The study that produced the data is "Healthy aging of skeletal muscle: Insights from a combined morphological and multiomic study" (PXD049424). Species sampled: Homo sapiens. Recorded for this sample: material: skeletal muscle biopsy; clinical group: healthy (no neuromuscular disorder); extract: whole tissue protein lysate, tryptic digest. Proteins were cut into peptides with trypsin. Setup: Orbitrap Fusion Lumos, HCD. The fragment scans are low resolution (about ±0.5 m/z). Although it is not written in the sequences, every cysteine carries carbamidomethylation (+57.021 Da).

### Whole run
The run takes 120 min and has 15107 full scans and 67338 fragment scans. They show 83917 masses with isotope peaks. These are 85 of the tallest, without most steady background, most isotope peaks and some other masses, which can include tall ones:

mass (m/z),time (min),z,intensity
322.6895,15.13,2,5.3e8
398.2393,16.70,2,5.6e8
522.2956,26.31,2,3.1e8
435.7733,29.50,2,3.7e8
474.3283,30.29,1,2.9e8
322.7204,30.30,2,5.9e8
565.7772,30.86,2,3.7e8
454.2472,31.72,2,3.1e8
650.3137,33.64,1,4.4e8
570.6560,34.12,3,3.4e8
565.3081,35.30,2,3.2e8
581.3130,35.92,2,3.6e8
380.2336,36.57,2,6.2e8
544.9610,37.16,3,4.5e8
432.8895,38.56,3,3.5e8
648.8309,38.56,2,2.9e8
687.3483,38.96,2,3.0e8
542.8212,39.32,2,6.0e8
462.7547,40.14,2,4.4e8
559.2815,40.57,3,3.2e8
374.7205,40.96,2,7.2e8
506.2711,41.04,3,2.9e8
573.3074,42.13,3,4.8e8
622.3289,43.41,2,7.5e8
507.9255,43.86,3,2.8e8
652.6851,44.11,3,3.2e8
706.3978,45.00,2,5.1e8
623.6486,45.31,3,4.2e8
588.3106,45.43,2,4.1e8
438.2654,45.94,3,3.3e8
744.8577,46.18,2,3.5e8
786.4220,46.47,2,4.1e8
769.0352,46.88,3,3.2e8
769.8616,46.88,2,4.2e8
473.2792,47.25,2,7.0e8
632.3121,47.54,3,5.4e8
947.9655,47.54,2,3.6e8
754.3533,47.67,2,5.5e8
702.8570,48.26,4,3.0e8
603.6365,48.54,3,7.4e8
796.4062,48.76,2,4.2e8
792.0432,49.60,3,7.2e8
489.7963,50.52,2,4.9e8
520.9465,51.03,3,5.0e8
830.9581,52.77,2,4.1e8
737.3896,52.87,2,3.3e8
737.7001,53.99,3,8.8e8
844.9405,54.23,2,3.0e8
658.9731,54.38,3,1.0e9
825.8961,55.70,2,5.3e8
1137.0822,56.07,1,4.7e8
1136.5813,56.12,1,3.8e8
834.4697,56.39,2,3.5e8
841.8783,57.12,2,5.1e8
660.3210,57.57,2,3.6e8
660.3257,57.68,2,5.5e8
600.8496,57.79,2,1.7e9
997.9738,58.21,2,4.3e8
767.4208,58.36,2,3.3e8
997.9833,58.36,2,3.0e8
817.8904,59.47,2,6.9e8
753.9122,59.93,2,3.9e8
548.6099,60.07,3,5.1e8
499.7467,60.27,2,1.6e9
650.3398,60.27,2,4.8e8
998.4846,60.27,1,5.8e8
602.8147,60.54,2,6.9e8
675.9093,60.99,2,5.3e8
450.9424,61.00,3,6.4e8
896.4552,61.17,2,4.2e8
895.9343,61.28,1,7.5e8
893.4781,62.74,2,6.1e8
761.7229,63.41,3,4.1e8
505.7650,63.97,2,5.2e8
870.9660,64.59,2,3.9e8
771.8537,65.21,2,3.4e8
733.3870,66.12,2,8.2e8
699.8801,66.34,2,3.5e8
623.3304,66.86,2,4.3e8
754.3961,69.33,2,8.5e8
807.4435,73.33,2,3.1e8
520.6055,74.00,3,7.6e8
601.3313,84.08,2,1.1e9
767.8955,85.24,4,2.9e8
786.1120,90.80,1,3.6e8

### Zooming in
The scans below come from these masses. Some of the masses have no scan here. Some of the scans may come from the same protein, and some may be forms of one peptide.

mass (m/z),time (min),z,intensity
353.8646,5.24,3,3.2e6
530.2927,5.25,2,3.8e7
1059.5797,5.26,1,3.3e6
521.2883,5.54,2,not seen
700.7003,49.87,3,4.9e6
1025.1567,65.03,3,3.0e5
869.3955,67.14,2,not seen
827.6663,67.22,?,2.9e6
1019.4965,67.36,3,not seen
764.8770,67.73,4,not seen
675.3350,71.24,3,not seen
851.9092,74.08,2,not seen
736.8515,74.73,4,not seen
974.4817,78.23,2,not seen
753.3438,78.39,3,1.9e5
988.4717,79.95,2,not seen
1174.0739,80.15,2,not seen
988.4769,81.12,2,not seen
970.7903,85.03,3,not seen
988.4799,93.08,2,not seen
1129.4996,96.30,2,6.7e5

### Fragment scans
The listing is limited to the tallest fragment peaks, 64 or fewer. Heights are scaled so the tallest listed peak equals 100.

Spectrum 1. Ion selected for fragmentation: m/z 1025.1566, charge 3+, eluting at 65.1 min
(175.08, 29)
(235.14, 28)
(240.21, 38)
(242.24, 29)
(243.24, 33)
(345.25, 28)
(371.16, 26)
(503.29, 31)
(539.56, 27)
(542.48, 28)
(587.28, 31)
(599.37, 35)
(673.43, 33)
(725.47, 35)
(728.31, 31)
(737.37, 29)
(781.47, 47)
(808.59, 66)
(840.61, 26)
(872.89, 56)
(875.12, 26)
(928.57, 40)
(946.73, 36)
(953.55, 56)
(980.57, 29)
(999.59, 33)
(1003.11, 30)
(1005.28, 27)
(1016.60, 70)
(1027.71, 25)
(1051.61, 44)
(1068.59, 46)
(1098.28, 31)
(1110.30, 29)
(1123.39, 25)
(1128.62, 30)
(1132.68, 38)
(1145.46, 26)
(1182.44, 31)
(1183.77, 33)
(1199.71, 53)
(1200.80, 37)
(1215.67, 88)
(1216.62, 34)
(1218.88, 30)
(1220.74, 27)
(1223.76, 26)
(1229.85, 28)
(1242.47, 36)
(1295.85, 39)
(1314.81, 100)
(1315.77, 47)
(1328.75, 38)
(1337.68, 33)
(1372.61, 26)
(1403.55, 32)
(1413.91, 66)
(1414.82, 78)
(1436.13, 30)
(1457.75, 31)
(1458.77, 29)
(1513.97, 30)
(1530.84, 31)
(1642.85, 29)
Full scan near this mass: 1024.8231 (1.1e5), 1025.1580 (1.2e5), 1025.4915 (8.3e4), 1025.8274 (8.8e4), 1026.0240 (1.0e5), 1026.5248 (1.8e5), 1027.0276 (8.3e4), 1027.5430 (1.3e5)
Peptide call: KQLEAEKM[+15.9949]ELQSALEEAEASLEHEEGK selected as M+1
How sure: more likely than not, 75%
Could also be: KQ[+0.9840]LEAEKM[+15.9949]ELQSALEEAEASLEHEEGK - less likely, 10%; KQLEAEKM[+15.9949]ELQ[+0.9840]SALEEAEASLEHEEGK - less likely, 5%
Peak identities for the leading candidate:
- b12-NH3, 1414.82
- b14^2, 808.59
- b15^2, 872.89
- y11, 1199.71
- y8, 928.57
- y12, 1328.75
- b2-NH3, 240.21
- y11 13C, 1200.80
- y5, 599.37
- y9, 999.59
- y13, 1457.75
- y6, 728.31
- y10, 1128.62
- y13 13C, 1458.77
- a5, 542.48
- b14^3, 539.56
- y20^2, 1123.39

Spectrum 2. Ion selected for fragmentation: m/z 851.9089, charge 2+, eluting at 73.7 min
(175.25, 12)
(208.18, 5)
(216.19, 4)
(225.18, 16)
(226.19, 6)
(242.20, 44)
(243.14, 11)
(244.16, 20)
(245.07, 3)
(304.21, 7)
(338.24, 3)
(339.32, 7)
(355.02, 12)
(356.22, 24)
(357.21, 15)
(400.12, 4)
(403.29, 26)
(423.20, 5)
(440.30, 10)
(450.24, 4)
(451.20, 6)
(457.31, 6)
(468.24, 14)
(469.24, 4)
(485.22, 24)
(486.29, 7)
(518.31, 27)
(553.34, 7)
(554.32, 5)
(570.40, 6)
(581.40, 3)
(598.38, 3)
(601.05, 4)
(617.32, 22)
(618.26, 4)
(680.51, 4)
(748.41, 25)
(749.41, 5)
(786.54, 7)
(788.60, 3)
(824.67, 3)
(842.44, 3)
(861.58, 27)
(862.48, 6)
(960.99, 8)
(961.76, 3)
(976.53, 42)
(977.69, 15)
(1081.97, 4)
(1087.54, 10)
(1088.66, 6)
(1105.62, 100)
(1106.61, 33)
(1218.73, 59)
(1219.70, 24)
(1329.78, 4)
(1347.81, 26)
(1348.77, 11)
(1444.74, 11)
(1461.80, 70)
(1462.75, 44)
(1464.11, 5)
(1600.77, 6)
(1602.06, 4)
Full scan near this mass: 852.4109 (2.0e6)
Peptide call: LQNEIEDLMVDVER
How sure: highly likely, 90%
Peak identities:
- y9, 1105.62
- y12, 1461.80
- y10, 1218.73
- b2, 242.20
- y12 13C, 1462.75
- y8, 976.53
- y9 13C, 1106.61
- y7, 861.58
- y4, 518.31
- y3, 403.29
- y11, 1347.81
- y6, 748.41
- y10 13C, 1219.70
- b4, 485.22
- b3, 356.22
- y5, 617.32
- b2-NH3, 225.18
- y8 13C, 977.69
- b4-NH3, 468.24
- y1, 175.25
- y12-NH3, 1444.74
- y11 13C, 1348.77
- y9-H2O, 1087.54
- b3-NH3, 339.32
- y13-H2O^2, 786.54
- y2, 304.21
- y9^2, 553.34
- b4 13C, 486.29
- y7 13C, 862.48
- a5, 570.40
- a4, 457.31
- y6 13C, 749.41
- y11-H2O, 1329.78
- b4-NH3 13C, 469.24
- y5 13C, 618.26
- b3-H2O, 338.24
- b7, 842.44
- b5, 598.38
- b5-NH3, 581.40

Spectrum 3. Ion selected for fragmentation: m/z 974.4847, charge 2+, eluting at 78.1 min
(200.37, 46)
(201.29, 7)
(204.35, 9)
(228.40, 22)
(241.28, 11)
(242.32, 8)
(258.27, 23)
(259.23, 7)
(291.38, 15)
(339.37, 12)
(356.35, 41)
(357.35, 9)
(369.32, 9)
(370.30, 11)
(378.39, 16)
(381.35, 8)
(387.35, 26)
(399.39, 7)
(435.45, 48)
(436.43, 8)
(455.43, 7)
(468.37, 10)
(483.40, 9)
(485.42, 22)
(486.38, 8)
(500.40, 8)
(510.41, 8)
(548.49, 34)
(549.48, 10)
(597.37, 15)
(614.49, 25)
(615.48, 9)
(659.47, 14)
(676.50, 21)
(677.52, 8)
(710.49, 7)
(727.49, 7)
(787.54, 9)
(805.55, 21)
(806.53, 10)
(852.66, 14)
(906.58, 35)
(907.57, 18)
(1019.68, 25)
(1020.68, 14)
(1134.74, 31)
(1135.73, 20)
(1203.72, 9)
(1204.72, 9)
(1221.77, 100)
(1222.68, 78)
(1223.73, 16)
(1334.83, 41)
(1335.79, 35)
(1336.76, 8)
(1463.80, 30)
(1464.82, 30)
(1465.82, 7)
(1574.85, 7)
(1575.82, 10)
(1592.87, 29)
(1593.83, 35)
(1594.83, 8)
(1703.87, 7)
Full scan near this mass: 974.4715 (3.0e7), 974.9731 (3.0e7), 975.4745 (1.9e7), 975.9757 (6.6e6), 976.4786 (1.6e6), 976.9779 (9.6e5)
Peptide call: NLQEEISDLTEQLGSSGK
How sure: almost certain, 99%
Peak identities:
- y12, 1221.77
- y12 13C, 1222.68
- y5, 435.45
- a2, 200.37
- b3, 356.35
- y13, 1334.83
- y13 13C, 1335.79
- y9, 906.58
- y15 13C, 1593.83
- y6, 548.49
- y11, 1134.74
- y14 13C, 1464.82
- y14, 1463.80
- y15, 1592.87
- b5, 614.49
- y10, 1019.68
- b4, 485.42
- b2, 228.40
- y8, 805.55
- y7, 676.50
- y11 13C, 1135.73
- y9 13C, 907.57
- y4, 378.39
- y3, 291.38
- b5-NH3, 597.37
- y10 13C, 1020.68
- y7-NH3, 659.47
- b3-NH3, 339.37
- y8 13C, 806.53
- b4-NH3, 468.37
- y6 13C, 549.48
- y15-NH3, 1575.82
- y12-H2O, 1203.72
- y8-H2O, 787.54
- b3 13C, 357.35
- y2, 204.35
- b5 13C, 615.48
- y5 13C, 436.43
- y10^2, 510.41
- y7 13C, 677.52
- b4 13C, 486.38
- b6-NH3, 710.49
- b6, 727.49
- y15-H2O, 1574.85
- y16-NH3, 1703.87

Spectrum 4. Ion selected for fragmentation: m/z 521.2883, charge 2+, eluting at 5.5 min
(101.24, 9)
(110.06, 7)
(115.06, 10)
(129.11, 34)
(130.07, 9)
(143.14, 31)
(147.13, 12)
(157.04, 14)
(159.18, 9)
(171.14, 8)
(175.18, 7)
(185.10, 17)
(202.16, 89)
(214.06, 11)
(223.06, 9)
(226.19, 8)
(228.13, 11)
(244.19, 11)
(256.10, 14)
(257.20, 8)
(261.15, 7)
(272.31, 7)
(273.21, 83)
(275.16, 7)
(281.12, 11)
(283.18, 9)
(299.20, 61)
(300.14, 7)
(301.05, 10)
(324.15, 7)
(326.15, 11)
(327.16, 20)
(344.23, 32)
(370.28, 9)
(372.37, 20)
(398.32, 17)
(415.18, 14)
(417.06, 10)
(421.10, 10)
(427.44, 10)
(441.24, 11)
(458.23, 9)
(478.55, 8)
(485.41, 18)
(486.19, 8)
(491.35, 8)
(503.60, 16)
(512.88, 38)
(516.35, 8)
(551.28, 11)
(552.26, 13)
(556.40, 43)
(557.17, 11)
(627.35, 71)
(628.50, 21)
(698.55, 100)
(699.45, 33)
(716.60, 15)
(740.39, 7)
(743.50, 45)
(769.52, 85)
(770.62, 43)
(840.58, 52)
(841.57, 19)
Peptide call: SNAAAAALD[-18.0106]KK
How sure: highly likely, 90%
Peak identities:
- y7, 698.55
- b2, 202.16
- y8, 769.52
- b3, 273.21
- y6, 627.35
- y9, 840.58
- y8 13C, 770.62
- y5, 556.40
- y1-H2O, 129.11
- y7 13C, 699.45
- b4, 344.23
- y6 13C, 628.50
- b4-NH3, 327.16
- y3, 372.37
- y9 13C, 841.57
- y4, 485.41
- b5-NH3, 398.32
- b2-NH3, 185.10
- b5, 415.18
- b3-NH3, 256.10
- y1, 147.13
- b4-H2O, 326.15
- y9^2, 421.10
- y2, 275.16

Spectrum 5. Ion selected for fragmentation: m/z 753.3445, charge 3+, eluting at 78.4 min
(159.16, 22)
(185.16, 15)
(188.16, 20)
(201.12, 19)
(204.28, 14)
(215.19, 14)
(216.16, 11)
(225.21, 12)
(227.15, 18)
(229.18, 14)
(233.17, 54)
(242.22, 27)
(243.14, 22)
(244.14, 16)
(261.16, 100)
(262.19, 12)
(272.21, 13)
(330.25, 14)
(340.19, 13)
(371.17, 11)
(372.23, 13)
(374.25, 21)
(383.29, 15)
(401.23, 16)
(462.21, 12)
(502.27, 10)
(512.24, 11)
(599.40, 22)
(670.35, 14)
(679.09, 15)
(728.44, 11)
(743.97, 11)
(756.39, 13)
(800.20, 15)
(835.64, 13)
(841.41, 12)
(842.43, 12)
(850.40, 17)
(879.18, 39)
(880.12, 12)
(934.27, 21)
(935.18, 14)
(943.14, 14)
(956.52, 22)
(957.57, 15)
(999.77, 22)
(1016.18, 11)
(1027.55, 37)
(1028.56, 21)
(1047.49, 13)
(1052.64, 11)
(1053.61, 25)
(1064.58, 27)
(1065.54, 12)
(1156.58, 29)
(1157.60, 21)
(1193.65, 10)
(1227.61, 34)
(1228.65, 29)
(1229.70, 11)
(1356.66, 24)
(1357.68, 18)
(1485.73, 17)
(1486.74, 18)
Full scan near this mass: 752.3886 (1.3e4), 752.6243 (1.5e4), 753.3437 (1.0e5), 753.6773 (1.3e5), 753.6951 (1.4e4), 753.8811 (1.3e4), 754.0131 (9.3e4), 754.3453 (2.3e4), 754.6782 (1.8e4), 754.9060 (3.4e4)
Peptide call: MELQSALEEAEAS[+27.9949]LEHEEGK
How sure: highly likely, 90%
Peak identities:
- b2, 261.16
- a2, 233.17
- y16^2, 879.18
- y9, 1027.55
- y11, 1227.61
- y10, 1156.58
- y11 13C, 1228.65
- y12, 1356.66
- y5, 599.40
- y8, 956.52
- y18^2, 999.77
- y10 13C, 1157.60
- b3, 374.25
- y9 13C, 1028.56
- y12 13C, 1357.68
- y13 13C, 1486.74
- y13, 1485.73
- y14^2, 800.20
- y12^2, 679.09
- y8 13C, 957.57
- y17^2, 943.14
- y2, 204.28
- b19-H2O^2, 1047.49
- y15^2, 835.64
- b7-NH3, 756.39
- y7, 841.41
- y4, 462.21
- y6, 728.44
- b4, 502.27

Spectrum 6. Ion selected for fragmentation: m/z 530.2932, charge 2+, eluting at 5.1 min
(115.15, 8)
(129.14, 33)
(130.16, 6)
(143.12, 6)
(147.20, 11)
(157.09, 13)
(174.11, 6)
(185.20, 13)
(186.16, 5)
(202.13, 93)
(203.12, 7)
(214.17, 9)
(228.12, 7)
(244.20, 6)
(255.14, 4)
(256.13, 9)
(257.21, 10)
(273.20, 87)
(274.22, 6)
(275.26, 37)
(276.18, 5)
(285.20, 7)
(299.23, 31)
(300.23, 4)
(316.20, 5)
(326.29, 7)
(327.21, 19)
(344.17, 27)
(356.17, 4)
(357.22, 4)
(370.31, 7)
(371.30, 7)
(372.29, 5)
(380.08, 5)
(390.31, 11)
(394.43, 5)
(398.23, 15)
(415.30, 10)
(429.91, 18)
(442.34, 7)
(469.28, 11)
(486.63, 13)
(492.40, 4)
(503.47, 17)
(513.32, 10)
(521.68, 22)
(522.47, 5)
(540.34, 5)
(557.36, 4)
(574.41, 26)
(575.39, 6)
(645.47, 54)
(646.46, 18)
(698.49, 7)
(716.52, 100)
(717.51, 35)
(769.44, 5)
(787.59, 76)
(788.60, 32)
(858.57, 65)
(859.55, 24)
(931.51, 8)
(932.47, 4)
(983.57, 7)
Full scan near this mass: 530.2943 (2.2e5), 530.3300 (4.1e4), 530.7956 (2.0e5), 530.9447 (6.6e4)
Against scan 4, the neutral mass is about 18.01 Da heavier. The peaks in common include scan 4's b2, b3, b4, b5, y1 and y2. Shifted by that mass: that scan's y3 to 390.31, y4 to 503.47, y5 to 574.41, y6 to 645.47, y7 to 716.52.
Peptide call: SNAAAAALDKK
How sure: almost certain, 99%
Peak identities:
- y7, 716.52
- b2, 202.13
- b3, 273.20
- y8, 787.59
- y9, 858.57
- y6, 645.47
- y2, 275.26
- y7 13C, 717.51
- y1-H2O, 129.14
- y8 13C, 788.60
- b4, 344.17
- y5, 574.41
- y9 13C, 859.55
- parent-H2O^2, 521.68
- b4-NH3, 327.21
- y9^2, 429.91
- y6 13C, 646.46
- y4, 503.47
- b5-NH3, 398.23
- b2-NH3, 185.20
- y1, 147.20
- y3, 390.31
- b6-NH3, 469.28
- y2-H2O, 257.21
- b5, 415.30
- b3-NH3, 256.13
- y7-H2O, 698.49
- b4-H2O, 326.29
- y5 13C, 575.39
- a2, 174.11
- y8^2, 394.43
- a4, 316.20
- b7-NH3, 540.34
- y8-H2O, 769.44
- b3-H2O, 255.14

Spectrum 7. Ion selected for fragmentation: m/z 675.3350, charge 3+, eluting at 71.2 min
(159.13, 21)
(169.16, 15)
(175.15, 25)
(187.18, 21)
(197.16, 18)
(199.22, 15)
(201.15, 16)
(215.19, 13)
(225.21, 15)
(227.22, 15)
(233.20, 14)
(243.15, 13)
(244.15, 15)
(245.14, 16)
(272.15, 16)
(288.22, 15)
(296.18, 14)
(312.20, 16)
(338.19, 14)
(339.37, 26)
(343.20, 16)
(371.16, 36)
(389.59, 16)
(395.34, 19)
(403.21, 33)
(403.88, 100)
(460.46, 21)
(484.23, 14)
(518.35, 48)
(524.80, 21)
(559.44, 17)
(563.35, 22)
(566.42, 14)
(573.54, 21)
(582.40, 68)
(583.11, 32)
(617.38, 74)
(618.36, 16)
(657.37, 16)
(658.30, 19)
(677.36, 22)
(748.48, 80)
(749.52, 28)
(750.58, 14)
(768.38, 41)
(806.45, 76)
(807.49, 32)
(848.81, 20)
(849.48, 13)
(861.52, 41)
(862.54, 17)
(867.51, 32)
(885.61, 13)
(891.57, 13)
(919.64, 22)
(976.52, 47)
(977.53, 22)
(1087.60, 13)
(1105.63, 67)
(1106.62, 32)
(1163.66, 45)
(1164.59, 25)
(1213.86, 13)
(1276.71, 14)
Compared with scan 2, this peptide measures about 321.18 Da heavier. The peaks in common include scan 2's y1, y3, y4, y5, y6, y7, y8 and y9. Moved by the same mass: scan 2's b2 to 563.35 (b4 here), b3 to 677.36 (b5 here), b4 to 806.45 (b6 here), b5 to 919.64 (b7 here), b7 to 1163.66 (b9 here).
Peptide call: [+27.9949]-HRLQNEIEDLMVDVER
How sure: about even, 55%
Peak identities:
- b6^2, 403.88
- y6, 748.48
- b6, 806.45
- y5, 617.38
- b9^2, 582.40
- y9, 1105.63
- y4, 518.35
- y8, 976.52
- b9, 1163.66
- y7, 861.52
- y3, 403.21
- y9 13C, 1106.62
- b6 13C, 807.49
- y6 13C, 749.52
- b5^2, 339.37
- y1, 175.15
- b9 13C, 1164.59
- b7, 919.64
- b4, 563.35
- b5, 677.36
- y8 13C, 977.53
- b9-H2O^2, 573.54
- b8^2, 524.80
- b7^2, 460.46
- y7 13C, 862.54
- y5 13C, 618.36
- b10, 1276.71
- a7, 891.57
- y9-H2O, 1087.60

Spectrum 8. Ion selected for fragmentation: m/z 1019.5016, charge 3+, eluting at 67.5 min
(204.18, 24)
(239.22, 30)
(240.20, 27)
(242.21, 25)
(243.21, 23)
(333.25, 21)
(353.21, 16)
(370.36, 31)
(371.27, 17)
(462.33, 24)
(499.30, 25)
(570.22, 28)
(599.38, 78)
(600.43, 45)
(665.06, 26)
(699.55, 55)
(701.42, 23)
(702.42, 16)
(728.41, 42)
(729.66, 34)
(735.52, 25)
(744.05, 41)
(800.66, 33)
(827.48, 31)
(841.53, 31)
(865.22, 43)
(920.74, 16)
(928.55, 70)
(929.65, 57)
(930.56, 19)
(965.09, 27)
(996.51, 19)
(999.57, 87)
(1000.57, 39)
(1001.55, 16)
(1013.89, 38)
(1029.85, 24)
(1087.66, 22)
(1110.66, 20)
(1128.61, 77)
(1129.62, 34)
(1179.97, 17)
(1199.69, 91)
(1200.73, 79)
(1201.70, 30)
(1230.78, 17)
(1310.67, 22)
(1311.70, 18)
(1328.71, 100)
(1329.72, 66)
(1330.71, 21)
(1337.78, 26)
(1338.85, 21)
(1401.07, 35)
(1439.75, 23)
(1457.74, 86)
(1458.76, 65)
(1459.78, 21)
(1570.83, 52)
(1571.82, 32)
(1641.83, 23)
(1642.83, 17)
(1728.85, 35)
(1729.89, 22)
Compared with scan 5, the neutral mass is about 798.47 Da heavier. Recurring here: that scan's y2, y4, y5, y6 and y7.
Peptide call: KQLEAEKMELQSALEEAEASLEHEEGK
How sure: almost certain, 99%
Peak identities:
- y12, 1328.71
- y11, 1199.69
- y9, 999.57
- y13, 1457.74
- y5, 599.38
- y10, 1128.61
- y8, 928.55
- y12 13C, 1329.72
- y13 13C, 1458.76
- b6, 699.55
- y14, 1570.83
- b15^2 or y16^2, 865.22
- y6, 728.41
- b13^2, 744.05
- y9 13C, 1000.57
- parent-H2O^3, 1013.89
- y16, 1728.85
- y25^2, 1401.07
- y10 13C, 1129.62
- y13^2, 729.66
- b14^2, 800.66
- y14 13C, 1571.82
- y7, 841.53
- b3, 370.36
- b7, 827.48
- b2-H2O, 239.22
- b17^2, 965.09
- b11^2 or y12^2, 665.06
- b4, 499.30
- y4, 462.33
- y2, 204.18
- b18^2, 1029.85
- y15, 1641.83
- y13-H2O, 1439.75
- y16 13C, 1729.89
- b9, 1087.66
- y12-H2O or b11-H2O, 1310.67
- y3, 333.25
- y10-H2O, 1110.66
- y21^2, 1179.97
- y15 13C, 1642.83
- b16-H2O^2 or y17-NH3^2, 920.74

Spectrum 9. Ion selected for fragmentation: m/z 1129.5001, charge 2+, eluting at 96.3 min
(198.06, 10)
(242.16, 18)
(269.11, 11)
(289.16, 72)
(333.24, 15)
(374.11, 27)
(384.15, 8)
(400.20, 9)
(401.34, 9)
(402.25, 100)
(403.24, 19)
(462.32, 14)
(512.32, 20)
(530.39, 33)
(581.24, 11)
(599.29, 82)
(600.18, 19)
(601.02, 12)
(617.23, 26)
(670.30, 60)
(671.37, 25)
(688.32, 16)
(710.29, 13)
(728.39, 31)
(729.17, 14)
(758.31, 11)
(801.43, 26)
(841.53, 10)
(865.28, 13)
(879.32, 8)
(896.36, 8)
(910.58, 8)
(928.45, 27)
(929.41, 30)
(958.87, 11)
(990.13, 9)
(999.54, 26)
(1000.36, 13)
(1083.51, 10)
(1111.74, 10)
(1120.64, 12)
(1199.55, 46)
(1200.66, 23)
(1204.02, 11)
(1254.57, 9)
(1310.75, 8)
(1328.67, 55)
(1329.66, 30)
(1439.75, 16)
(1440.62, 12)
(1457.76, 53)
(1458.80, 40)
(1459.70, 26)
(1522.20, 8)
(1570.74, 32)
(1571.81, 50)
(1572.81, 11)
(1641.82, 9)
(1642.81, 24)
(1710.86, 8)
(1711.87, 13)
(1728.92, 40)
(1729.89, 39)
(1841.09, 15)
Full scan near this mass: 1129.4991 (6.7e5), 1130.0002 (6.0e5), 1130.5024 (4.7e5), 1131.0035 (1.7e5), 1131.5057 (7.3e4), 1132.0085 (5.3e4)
The same neutral mass as scan 5, at another charge, but 18 min later. A modification may sit on another residue here, which would move the fragments between the two sites. Recurring here: that scan's y4, y6 and y7.
Peptide call: [+27.9949]-MELQSALEEAEASLEHEEGK
How sure: highly likely, 85%
Peak identities:
- b3, 402.25
- y5 or b5-H2O, 599.29
- b2, 289.16
- b6-H2O, 670.30
- y12, 1328.67
- y13, 1457.76
- y11, 1199.55
- y13 13C, 1458.80
- y16, 1728.92
- y16 13C, 1729.89
- b4, 530.39
- y14, 1570.74
- y6, 728.39
- y17^2, 929.41
- y12 13C, 1329.66
- y8, 928.45
- a3, 374.11
- y9, 999.54
- b5, 617.23
- b7, 801.43
- b15-NH3, 1642.81
- y11 13C, 1200.66
- b4-H2O, 512.32
- b3 13C, 403.24
- b6, 688.32
- y13-H2O, 1439.75
- y3, 333.24
- y4, 462.32
- y16-NH3, 1711.87
- y6-H2O, 710.29
- y9 13C, 1000.36
- y16^2, 865.28
- y13-H2O 13C, 1440.62
- parent-H2O^2, 1120.64
- y5-H2O, 581.24
- y7, 841.53
- y15, 1641.82
- b3-H2O, 384.15
- y8-H2O, 910.58
- y16-H2O, 1710.86

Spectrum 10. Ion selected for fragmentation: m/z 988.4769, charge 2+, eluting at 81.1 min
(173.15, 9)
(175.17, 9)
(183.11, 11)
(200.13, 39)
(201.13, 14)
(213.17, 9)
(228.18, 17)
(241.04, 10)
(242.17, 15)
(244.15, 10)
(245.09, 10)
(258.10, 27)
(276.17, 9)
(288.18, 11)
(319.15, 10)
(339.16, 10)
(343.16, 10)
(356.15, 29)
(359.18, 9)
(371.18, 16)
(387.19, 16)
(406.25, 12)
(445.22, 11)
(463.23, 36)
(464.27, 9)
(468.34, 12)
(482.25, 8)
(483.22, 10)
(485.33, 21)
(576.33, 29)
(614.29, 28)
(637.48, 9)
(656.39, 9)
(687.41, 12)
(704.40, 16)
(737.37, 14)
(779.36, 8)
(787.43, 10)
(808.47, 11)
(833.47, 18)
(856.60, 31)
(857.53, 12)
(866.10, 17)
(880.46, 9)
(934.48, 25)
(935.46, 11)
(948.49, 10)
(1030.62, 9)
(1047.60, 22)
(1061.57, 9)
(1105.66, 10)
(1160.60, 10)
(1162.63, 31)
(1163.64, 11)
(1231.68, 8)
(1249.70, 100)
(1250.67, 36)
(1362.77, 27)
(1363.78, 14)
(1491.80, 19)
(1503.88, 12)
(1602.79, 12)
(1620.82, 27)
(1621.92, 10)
Relative to scan 3, the neutral mass is about 27.98 Da heavier. The peaks in common include scan 3's b2, b3, b4 and b5. Moved by the same mass: that scan's y3 to 319.15, y4 to 406.25, y5 to 463.23, y6 to 576.33, y7 to 704.40.
Peptide call: NLQEEISDLTEQLGSS[+27.9949]GK
How sure: more likely than not, 80%
Could also be: NLQEEISDLTEQLGS[+27.9949]SGK - less likely, 5%
Peak identities for the leading candidate:
- y12, 1249.70
- a2, 200.13
- y12 13C, 1250.67
- y5, 463.23
- y11, 1162.63
- y6, 576.33
- b3, 356.15
- b5, 614.29
- y13, 1362.77
- y15, 1620.82
- y9, 934.48
- y10, 1047.60
- b4, 485.33
- y14, 1491.80
- y8, 833.47
- b2, 228.18
- y7, 704.40
- y13 13C, 1363.78
- y7-NH3, 687.41
- y15-H2O, 1602.79
- y4, 406.25
- b4-NH3, 468.34
- y5-H2O, 445.22
- y9 13C, 935.46
- y11 13C, 1163.64
- y15 13C, 1621.92
- b3-NH3, 339.16
- y3, 319.15
- y5 13C, 464.27
- y12-H2O, 1231.68

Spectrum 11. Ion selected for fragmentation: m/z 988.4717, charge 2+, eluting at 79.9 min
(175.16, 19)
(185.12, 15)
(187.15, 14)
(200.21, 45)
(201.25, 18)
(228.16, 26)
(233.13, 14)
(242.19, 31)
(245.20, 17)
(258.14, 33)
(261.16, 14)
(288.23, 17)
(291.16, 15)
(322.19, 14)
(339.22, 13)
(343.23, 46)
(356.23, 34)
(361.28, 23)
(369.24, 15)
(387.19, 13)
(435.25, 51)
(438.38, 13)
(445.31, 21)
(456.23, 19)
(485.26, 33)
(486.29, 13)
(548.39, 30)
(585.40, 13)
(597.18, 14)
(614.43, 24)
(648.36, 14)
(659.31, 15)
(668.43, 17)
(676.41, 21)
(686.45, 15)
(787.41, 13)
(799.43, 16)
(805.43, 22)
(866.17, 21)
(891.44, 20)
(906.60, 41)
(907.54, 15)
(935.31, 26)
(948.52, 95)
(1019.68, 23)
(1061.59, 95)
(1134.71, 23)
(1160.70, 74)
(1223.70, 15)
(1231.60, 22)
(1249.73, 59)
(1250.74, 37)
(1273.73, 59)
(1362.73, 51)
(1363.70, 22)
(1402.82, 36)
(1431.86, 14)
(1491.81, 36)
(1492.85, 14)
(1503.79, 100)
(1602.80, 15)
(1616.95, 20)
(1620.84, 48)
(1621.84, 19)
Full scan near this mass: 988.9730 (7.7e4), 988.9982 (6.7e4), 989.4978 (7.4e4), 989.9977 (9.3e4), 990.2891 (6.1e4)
Against scan 3, this peptide measures about 27.97 Da heavier. Recurring here: scan 3's y3, y5, y6, y7, y8, y9, y10 and y11. Moved by the same mass: scan 3's y12 to 1249.73, y13 to 1362.73, y14 to 1491.81, y15 to 1620.84.
Peptide call: NLQEEIS[+27.9949]DLTEQLGSSGK
How sure: highly likely, 90%
Peak identities:
- y12, 1249.73
- y5, 435.25
- y13, 1362.73
- y15, 1620.84
- a2, 200.21
- y9, 906.60
- y12 13C, 1250.74
- y14, 1491.81
- b3, 356.23
- b4, 485.26
- y6, 548.39
- b2, 228.16
- b5, 614.43
- y11, 1134.71
- y4-NH3, 361.28
- y10, 1019.68
- y12-H2O, 1231.60
- y13 13C, 1363.70
- y8, 805.43
- y7, 676.41
- y16-H2O^2, 866.17
- y15 13C, 1621.84
- y9 13C, 907.54
- y15-H2O, 1602.80
- y3, 291.16
- y14 13C, 1492.85
- y2-NH3, 187.15
- b3-NH3, 339.22
- b4 13C, 486.29
- y8-H2O, 787.41

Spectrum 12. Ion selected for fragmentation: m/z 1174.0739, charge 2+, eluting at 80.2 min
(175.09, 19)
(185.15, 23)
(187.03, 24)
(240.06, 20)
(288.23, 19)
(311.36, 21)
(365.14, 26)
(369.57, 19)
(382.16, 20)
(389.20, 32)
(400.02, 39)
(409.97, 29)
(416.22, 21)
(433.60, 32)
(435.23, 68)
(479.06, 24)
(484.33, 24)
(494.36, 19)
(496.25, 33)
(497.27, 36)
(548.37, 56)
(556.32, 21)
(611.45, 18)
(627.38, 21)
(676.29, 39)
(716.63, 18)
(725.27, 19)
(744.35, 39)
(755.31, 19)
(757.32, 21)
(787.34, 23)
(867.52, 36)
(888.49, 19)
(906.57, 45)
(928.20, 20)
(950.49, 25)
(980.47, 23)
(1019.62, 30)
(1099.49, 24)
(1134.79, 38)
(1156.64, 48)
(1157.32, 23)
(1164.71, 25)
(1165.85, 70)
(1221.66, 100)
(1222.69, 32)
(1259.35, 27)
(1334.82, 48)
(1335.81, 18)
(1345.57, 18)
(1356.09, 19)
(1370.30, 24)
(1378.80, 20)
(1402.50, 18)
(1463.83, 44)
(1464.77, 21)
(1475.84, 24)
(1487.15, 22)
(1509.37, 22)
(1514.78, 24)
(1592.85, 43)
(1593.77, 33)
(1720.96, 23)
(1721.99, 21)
Relative to scan 11, the neutral mass is about 371.20 Da heavier. The peaks in common include that scan's y5, y6, y7, y9, y10 and y11.
Peptide call: ENK[+27.9949]NLQEEISDLTEQLGSSGK
How sure: more likely than not, 80%
Could also be: [+27.9949]-ENKNLQEEISDLTEQLGSSGK - less likely, 10%
Peak identities for the leading candidate:
- y12, 1221.66
- y5, 435.23
- y6, 548.37
- y13, 1334.82
- y9, 906.57
- y14, 1463.83
- y15, 1592.85
- y7, 676.29
- y11, 1134.79
- b7-NH3, 867.52
- b4-NH3, 497.27
- b4-H2O, 496.25
- y15 13C, 1593.77
- y12 13C, 1222.69
- y10, 1019.62
- a13, 1514.78
- y16, 1720.96
- b5, 627.38
- y14 13C, 1464.77
- y16 13C, 1721.99
- b3-H2O, 382.16
- y9-H2O, 888.49
- b6, 755.31
- y12^2, 611.45
- y13 13C, 1335.81

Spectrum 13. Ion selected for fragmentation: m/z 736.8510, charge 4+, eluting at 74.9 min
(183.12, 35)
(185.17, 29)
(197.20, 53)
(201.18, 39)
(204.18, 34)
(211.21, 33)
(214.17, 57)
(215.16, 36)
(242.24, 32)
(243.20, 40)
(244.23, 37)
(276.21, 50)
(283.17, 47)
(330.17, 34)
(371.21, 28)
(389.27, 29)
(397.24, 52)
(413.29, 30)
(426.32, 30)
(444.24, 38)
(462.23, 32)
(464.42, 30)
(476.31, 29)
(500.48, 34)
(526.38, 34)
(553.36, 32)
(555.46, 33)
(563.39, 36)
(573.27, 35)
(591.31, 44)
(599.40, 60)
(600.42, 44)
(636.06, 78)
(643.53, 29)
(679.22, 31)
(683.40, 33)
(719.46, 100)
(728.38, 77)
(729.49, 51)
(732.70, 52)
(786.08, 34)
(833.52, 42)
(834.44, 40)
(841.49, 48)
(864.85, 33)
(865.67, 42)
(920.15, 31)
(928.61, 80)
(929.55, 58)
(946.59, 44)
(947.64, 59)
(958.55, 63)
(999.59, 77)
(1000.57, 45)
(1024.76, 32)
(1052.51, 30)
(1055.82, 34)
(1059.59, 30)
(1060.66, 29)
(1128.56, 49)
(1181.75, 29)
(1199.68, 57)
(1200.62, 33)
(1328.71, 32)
Relative to scan 8, this peptide measures about 112.11 Da lighter. Recurring here: that scan's y5, y6, y7, y8, y9, y10, y11 and y12.
Peptide call: QLEAEKM[+15.9949]ELQSALEEAEASLEHEEGK
How sure: almost certain, 99%
Peak identities:
- y8, 928.61
- y6, 728.38
- y9, 999.59
- y5, 599.40
- y8 13C, 929.55
- a2, 214.17
- y11, 1199.68
- parent-H2O^4, 732.70
- y10, 1128.56
- y7, 841.49
- y9 13C, 1000.57
- y14^2, 786.08
- y2, 204.18
- y11 13C, 1200.62
- b5-H2O, 553.36
- y12, 1328.71
- y4, 462.23
- b2, 242.24
- b19^2, 1052.51
- b11-H2O^2, 643.53
- y11-H2O, 1181.75
- b3, 371.21

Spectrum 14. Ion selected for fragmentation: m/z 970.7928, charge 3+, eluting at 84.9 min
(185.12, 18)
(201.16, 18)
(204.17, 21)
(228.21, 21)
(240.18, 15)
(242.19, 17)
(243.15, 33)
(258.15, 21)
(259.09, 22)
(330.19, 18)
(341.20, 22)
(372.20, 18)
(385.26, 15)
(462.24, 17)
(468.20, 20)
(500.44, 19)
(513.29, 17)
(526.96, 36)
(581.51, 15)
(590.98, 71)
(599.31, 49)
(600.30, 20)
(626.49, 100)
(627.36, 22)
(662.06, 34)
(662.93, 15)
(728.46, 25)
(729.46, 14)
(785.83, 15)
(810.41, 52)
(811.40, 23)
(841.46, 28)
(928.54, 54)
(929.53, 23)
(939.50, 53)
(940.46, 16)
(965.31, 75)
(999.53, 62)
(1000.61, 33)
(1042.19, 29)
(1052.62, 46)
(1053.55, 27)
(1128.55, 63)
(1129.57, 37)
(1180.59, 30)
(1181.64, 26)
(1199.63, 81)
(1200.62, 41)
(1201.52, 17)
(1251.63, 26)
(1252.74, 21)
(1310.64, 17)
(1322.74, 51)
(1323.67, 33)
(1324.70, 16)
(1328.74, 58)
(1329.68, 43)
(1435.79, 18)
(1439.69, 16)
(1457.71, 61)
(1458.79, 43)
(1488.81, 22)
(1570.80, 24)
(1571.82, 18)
Peptide call: no peptide assigned

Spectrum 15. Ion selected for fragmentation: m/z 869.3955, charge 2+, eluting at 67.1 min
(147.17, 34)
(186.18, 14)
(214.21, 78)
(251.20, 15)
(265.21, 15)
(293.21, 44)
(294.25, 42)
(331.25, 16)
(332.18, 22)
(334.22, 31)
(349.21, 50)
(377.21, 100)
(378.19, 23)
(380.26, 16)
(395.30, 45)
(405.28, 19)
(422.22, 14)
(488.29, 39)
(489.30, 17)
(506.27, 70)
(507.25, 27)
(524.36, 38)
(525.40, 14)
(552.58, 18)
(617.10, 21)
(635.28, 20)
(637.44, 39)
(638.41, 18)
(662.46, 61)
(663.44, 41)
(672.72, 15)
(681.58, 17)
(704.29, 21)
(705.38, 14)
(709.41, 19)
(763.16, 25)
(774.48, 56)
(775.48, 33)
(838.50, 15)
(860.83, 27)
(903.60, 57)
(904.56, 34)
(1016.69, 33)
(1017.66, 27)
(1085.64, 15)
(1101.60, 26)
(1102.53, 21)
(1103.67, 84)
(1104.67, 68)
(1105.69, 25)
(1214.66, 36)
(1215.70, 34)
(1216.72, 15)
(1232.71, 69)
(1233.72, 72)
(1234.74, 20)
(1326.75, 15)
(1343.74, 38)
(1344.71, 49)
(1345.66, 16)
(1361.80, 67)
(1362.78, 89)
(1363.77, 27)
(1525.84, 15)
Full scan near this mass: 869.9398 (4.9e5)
Peptide call: [+27.9949]-NAYEESLEHLETFK
How sure: more likely than not, 75%
Peak identities:
- b3, 377.21
- y9, 1103.67
- b2, 214.21
- b4, 506.27
- y10, 1232.71
- y9 13C, 1104.67
- y11, 1361.80
- y7, 903.60
- y6, 774.48
- a3, 349.21
- y3, 395.30
- y5, 637.44
- b4-H2O, 488.29
- y4, 524.36
- b11, 1343.74
- b10, 1214.66
- y1, 147.17
- b10 13C, 1215.70
- y7 13C, 904.56
- y6 13C, 775.48
- y8, 1016.69
- b4 13C, 507.25
- y8 13C, 1017.66
- b9, 1101.60
- y12^2, 763.16
- b3 13C, 378.19
- y10^2, 617.10
- b9 13C, 1102.53
- b6-H2O, 704.29
- b5, 635.28
- y5 13C, 638.41
- y9^2, 552.58
- y11^2, 681.58
- y9-H2O, 1085.64
- y4 13C, 525.40
- a2, 186.18

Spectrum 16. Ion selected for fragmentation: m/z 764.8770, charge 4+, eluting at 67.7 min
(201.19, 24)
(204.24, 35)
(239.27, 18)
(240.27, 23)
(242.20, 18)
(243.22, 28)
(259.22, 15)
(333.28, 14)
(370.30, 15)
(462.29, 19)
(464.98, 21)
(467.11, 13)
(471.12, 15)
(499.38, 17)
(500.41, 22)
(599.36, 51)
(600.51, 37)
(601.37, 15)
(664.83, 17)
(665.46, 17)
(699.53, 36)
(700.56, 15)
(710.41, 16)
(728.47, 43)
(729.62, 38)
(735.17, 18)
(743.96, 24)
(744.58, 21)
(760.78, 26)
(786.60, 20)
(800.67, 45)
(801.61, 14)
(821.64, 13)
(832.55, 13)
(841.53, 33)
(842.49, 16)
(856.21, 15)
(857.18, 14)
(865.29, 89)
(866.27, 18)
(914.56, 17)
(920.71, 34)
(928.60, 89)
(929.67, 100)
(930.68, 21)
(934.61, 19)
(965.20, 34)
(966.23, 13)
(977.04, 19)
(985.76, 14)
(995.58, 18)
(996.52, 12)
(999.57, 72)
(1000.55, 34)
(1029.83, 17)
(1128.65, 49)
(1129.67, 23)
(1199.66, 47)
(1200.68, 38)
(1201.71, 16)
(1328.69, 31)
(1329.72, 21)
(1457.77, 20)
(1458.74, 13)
Same neutral mass as scan 8, at another charge and at about the same time. The peaks in common include scan 8's y6, y7, y8, y9, y10, y11, y12 and y13.
Peptide call: KQLEAEKMELQSALEEAEASLEHEEGK
How sure: almost certain, 99%
Peak identities:
- b16^2, 929.67
- y8, 928.60
- b15^2 or y16^2, 865.29
- y9, 999.57
- y5, 599.36
- y10, 1128.65
- y11, 1199.66
- b14^2, 800.67
- y6, 728.47
- b6, 699.53
- y2, 204.24
- y9 13C, 1000.55
- b16-H2O^2 or y17-NH3^2, 920.71
- b17^2, 965.20
- y7, 841.53
- y12, 1328.69
- parent-H2O^4, 760.78
- b13^2, 743.96
- b2-NH3, 240.27
- y10 13C, 1129.67
- y9^2, 500.41
- y8^2, 464.98
- y12 13C, 1329.72
- y13, 1457.77
- y4, 462.29
- b13-H2O^2, 735.17
- b2-H2O, 239.27
- b18^2, 1029.83
- y12^2 or b11^2, 664.83
- b4, 499.38
- y7 13C, 842.49
- y6-H2O or b19^3, 710.41
- b15-H2O^2 or y16-H2O^2, 856.21
- b6 13C, 700.56
- b3, 370.30
- y18^2, 985.76
- y3, 333.28
- y15^2, 821.64
- y13 13C, 1458.74

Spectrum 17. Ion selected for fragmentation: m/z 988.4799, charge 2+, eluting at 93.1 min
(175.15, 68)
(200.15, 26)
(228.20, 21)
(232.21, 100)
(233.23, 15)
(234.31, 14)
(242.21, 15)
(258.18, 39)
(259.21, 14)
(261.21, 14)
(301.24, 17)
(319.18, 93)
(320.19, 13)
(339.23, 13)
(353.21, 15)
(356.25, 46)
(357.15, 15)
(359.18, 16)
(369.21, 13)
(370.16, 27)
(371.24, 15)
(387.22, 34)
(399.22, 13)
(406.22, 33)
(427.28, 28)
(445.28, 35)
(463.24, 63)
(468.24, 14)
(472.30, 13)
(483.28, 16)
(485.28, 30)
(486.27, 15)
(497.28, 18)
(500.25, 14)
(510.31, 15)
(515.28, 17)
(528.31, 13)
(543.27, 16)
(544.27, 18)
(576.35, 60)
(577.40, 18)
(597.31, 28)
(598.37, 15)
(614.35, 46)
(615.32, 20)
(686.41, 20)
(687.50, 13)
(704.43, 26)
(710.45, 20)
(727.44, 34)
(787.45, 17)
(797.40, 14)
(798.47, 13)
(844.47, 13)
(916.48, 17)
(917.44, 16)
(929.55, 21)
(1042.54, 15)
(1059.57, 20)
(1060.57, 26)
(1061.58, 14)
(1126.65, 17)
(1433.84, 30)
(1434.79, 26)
Peptide call: no reliable match

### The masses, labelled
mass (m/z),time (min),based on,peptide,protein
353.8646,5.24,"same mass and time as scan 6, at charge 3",SNAAAAALDKK,MYH7 (or a close relative)
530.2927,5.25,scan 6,SNAAAAALDKK,MYH7 (or a close relative)
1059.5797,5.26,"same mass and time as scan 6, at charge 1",SNAAAAALDKK,MYH7 (or a close relative)
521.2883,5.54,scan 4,SNAAAAALD[-18.0106]KK,MYH7 (or a close relative)
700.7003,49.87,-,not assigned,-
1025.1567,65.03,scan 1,KQLEAEKM[+15.9949]ELQSALEEAEASLEHEEGK selected as M+1 (modification uncertain),MYH7
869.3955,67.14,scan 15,[+27.9949]-NAYEESLEHLETFK (uncertain),"MYH7 (or a close relative), if the peptide is right"
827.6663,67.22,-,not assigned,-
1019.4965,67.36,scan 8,KQLEAEKMELQSALEEAEASLEHEEGK,MYH7
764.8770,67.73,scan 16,KQLEAEKMELQSALEEAEASLEHEEGK,MYH7
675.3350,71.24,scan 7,[+27.9949]-HRLQNEIEDLMVDVER (uncertain),"MYH7 (or a close relative), if the peptide is right"
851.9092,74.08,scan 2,LQNEIEDLMVDVER,MYH7 (or a close relative)
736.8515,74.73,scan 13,QLEAEKM[+15.9949]ELQSALEEAEASLEHEEGK,MYH7
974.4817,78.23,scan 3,NLQEEISDLTEQLGSSGK,MYH7
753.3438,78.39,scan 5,MELQSALEEAEAS[+27.9949]LEHEEGK,MYH7
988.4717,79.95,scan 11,NLQEEIS[+27.9949]DLTEQLGSSGK,MYH7
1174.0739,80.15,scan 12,ENK[+27.9949]NLQEEISDLTEQLGSSGK (site uncertain),MYH7
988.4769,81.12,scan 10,NLQEEISDLTEQLGSS[+27.9949]GK (site uncertain),MYH7
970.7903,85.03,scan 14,not assigned,-
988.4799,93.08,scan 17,not assigned,-
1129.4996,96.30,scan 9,[+27.9949]-MELQSALEEAEASLEHEEGK,MYH7

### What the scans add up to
- Scans 1, 2, 3, 4, 5, 6, 8, 9, 10, 11, 12, 13 and 16: 7 peptides of Myosin-7 (MYH7, P12883). These scans cover residues 1421-1445, 1501-1521 and 1531-1557 of its 1935 residues. 2 of the peptides could also come from a close relative. Scans 7 and 15 may belong here too.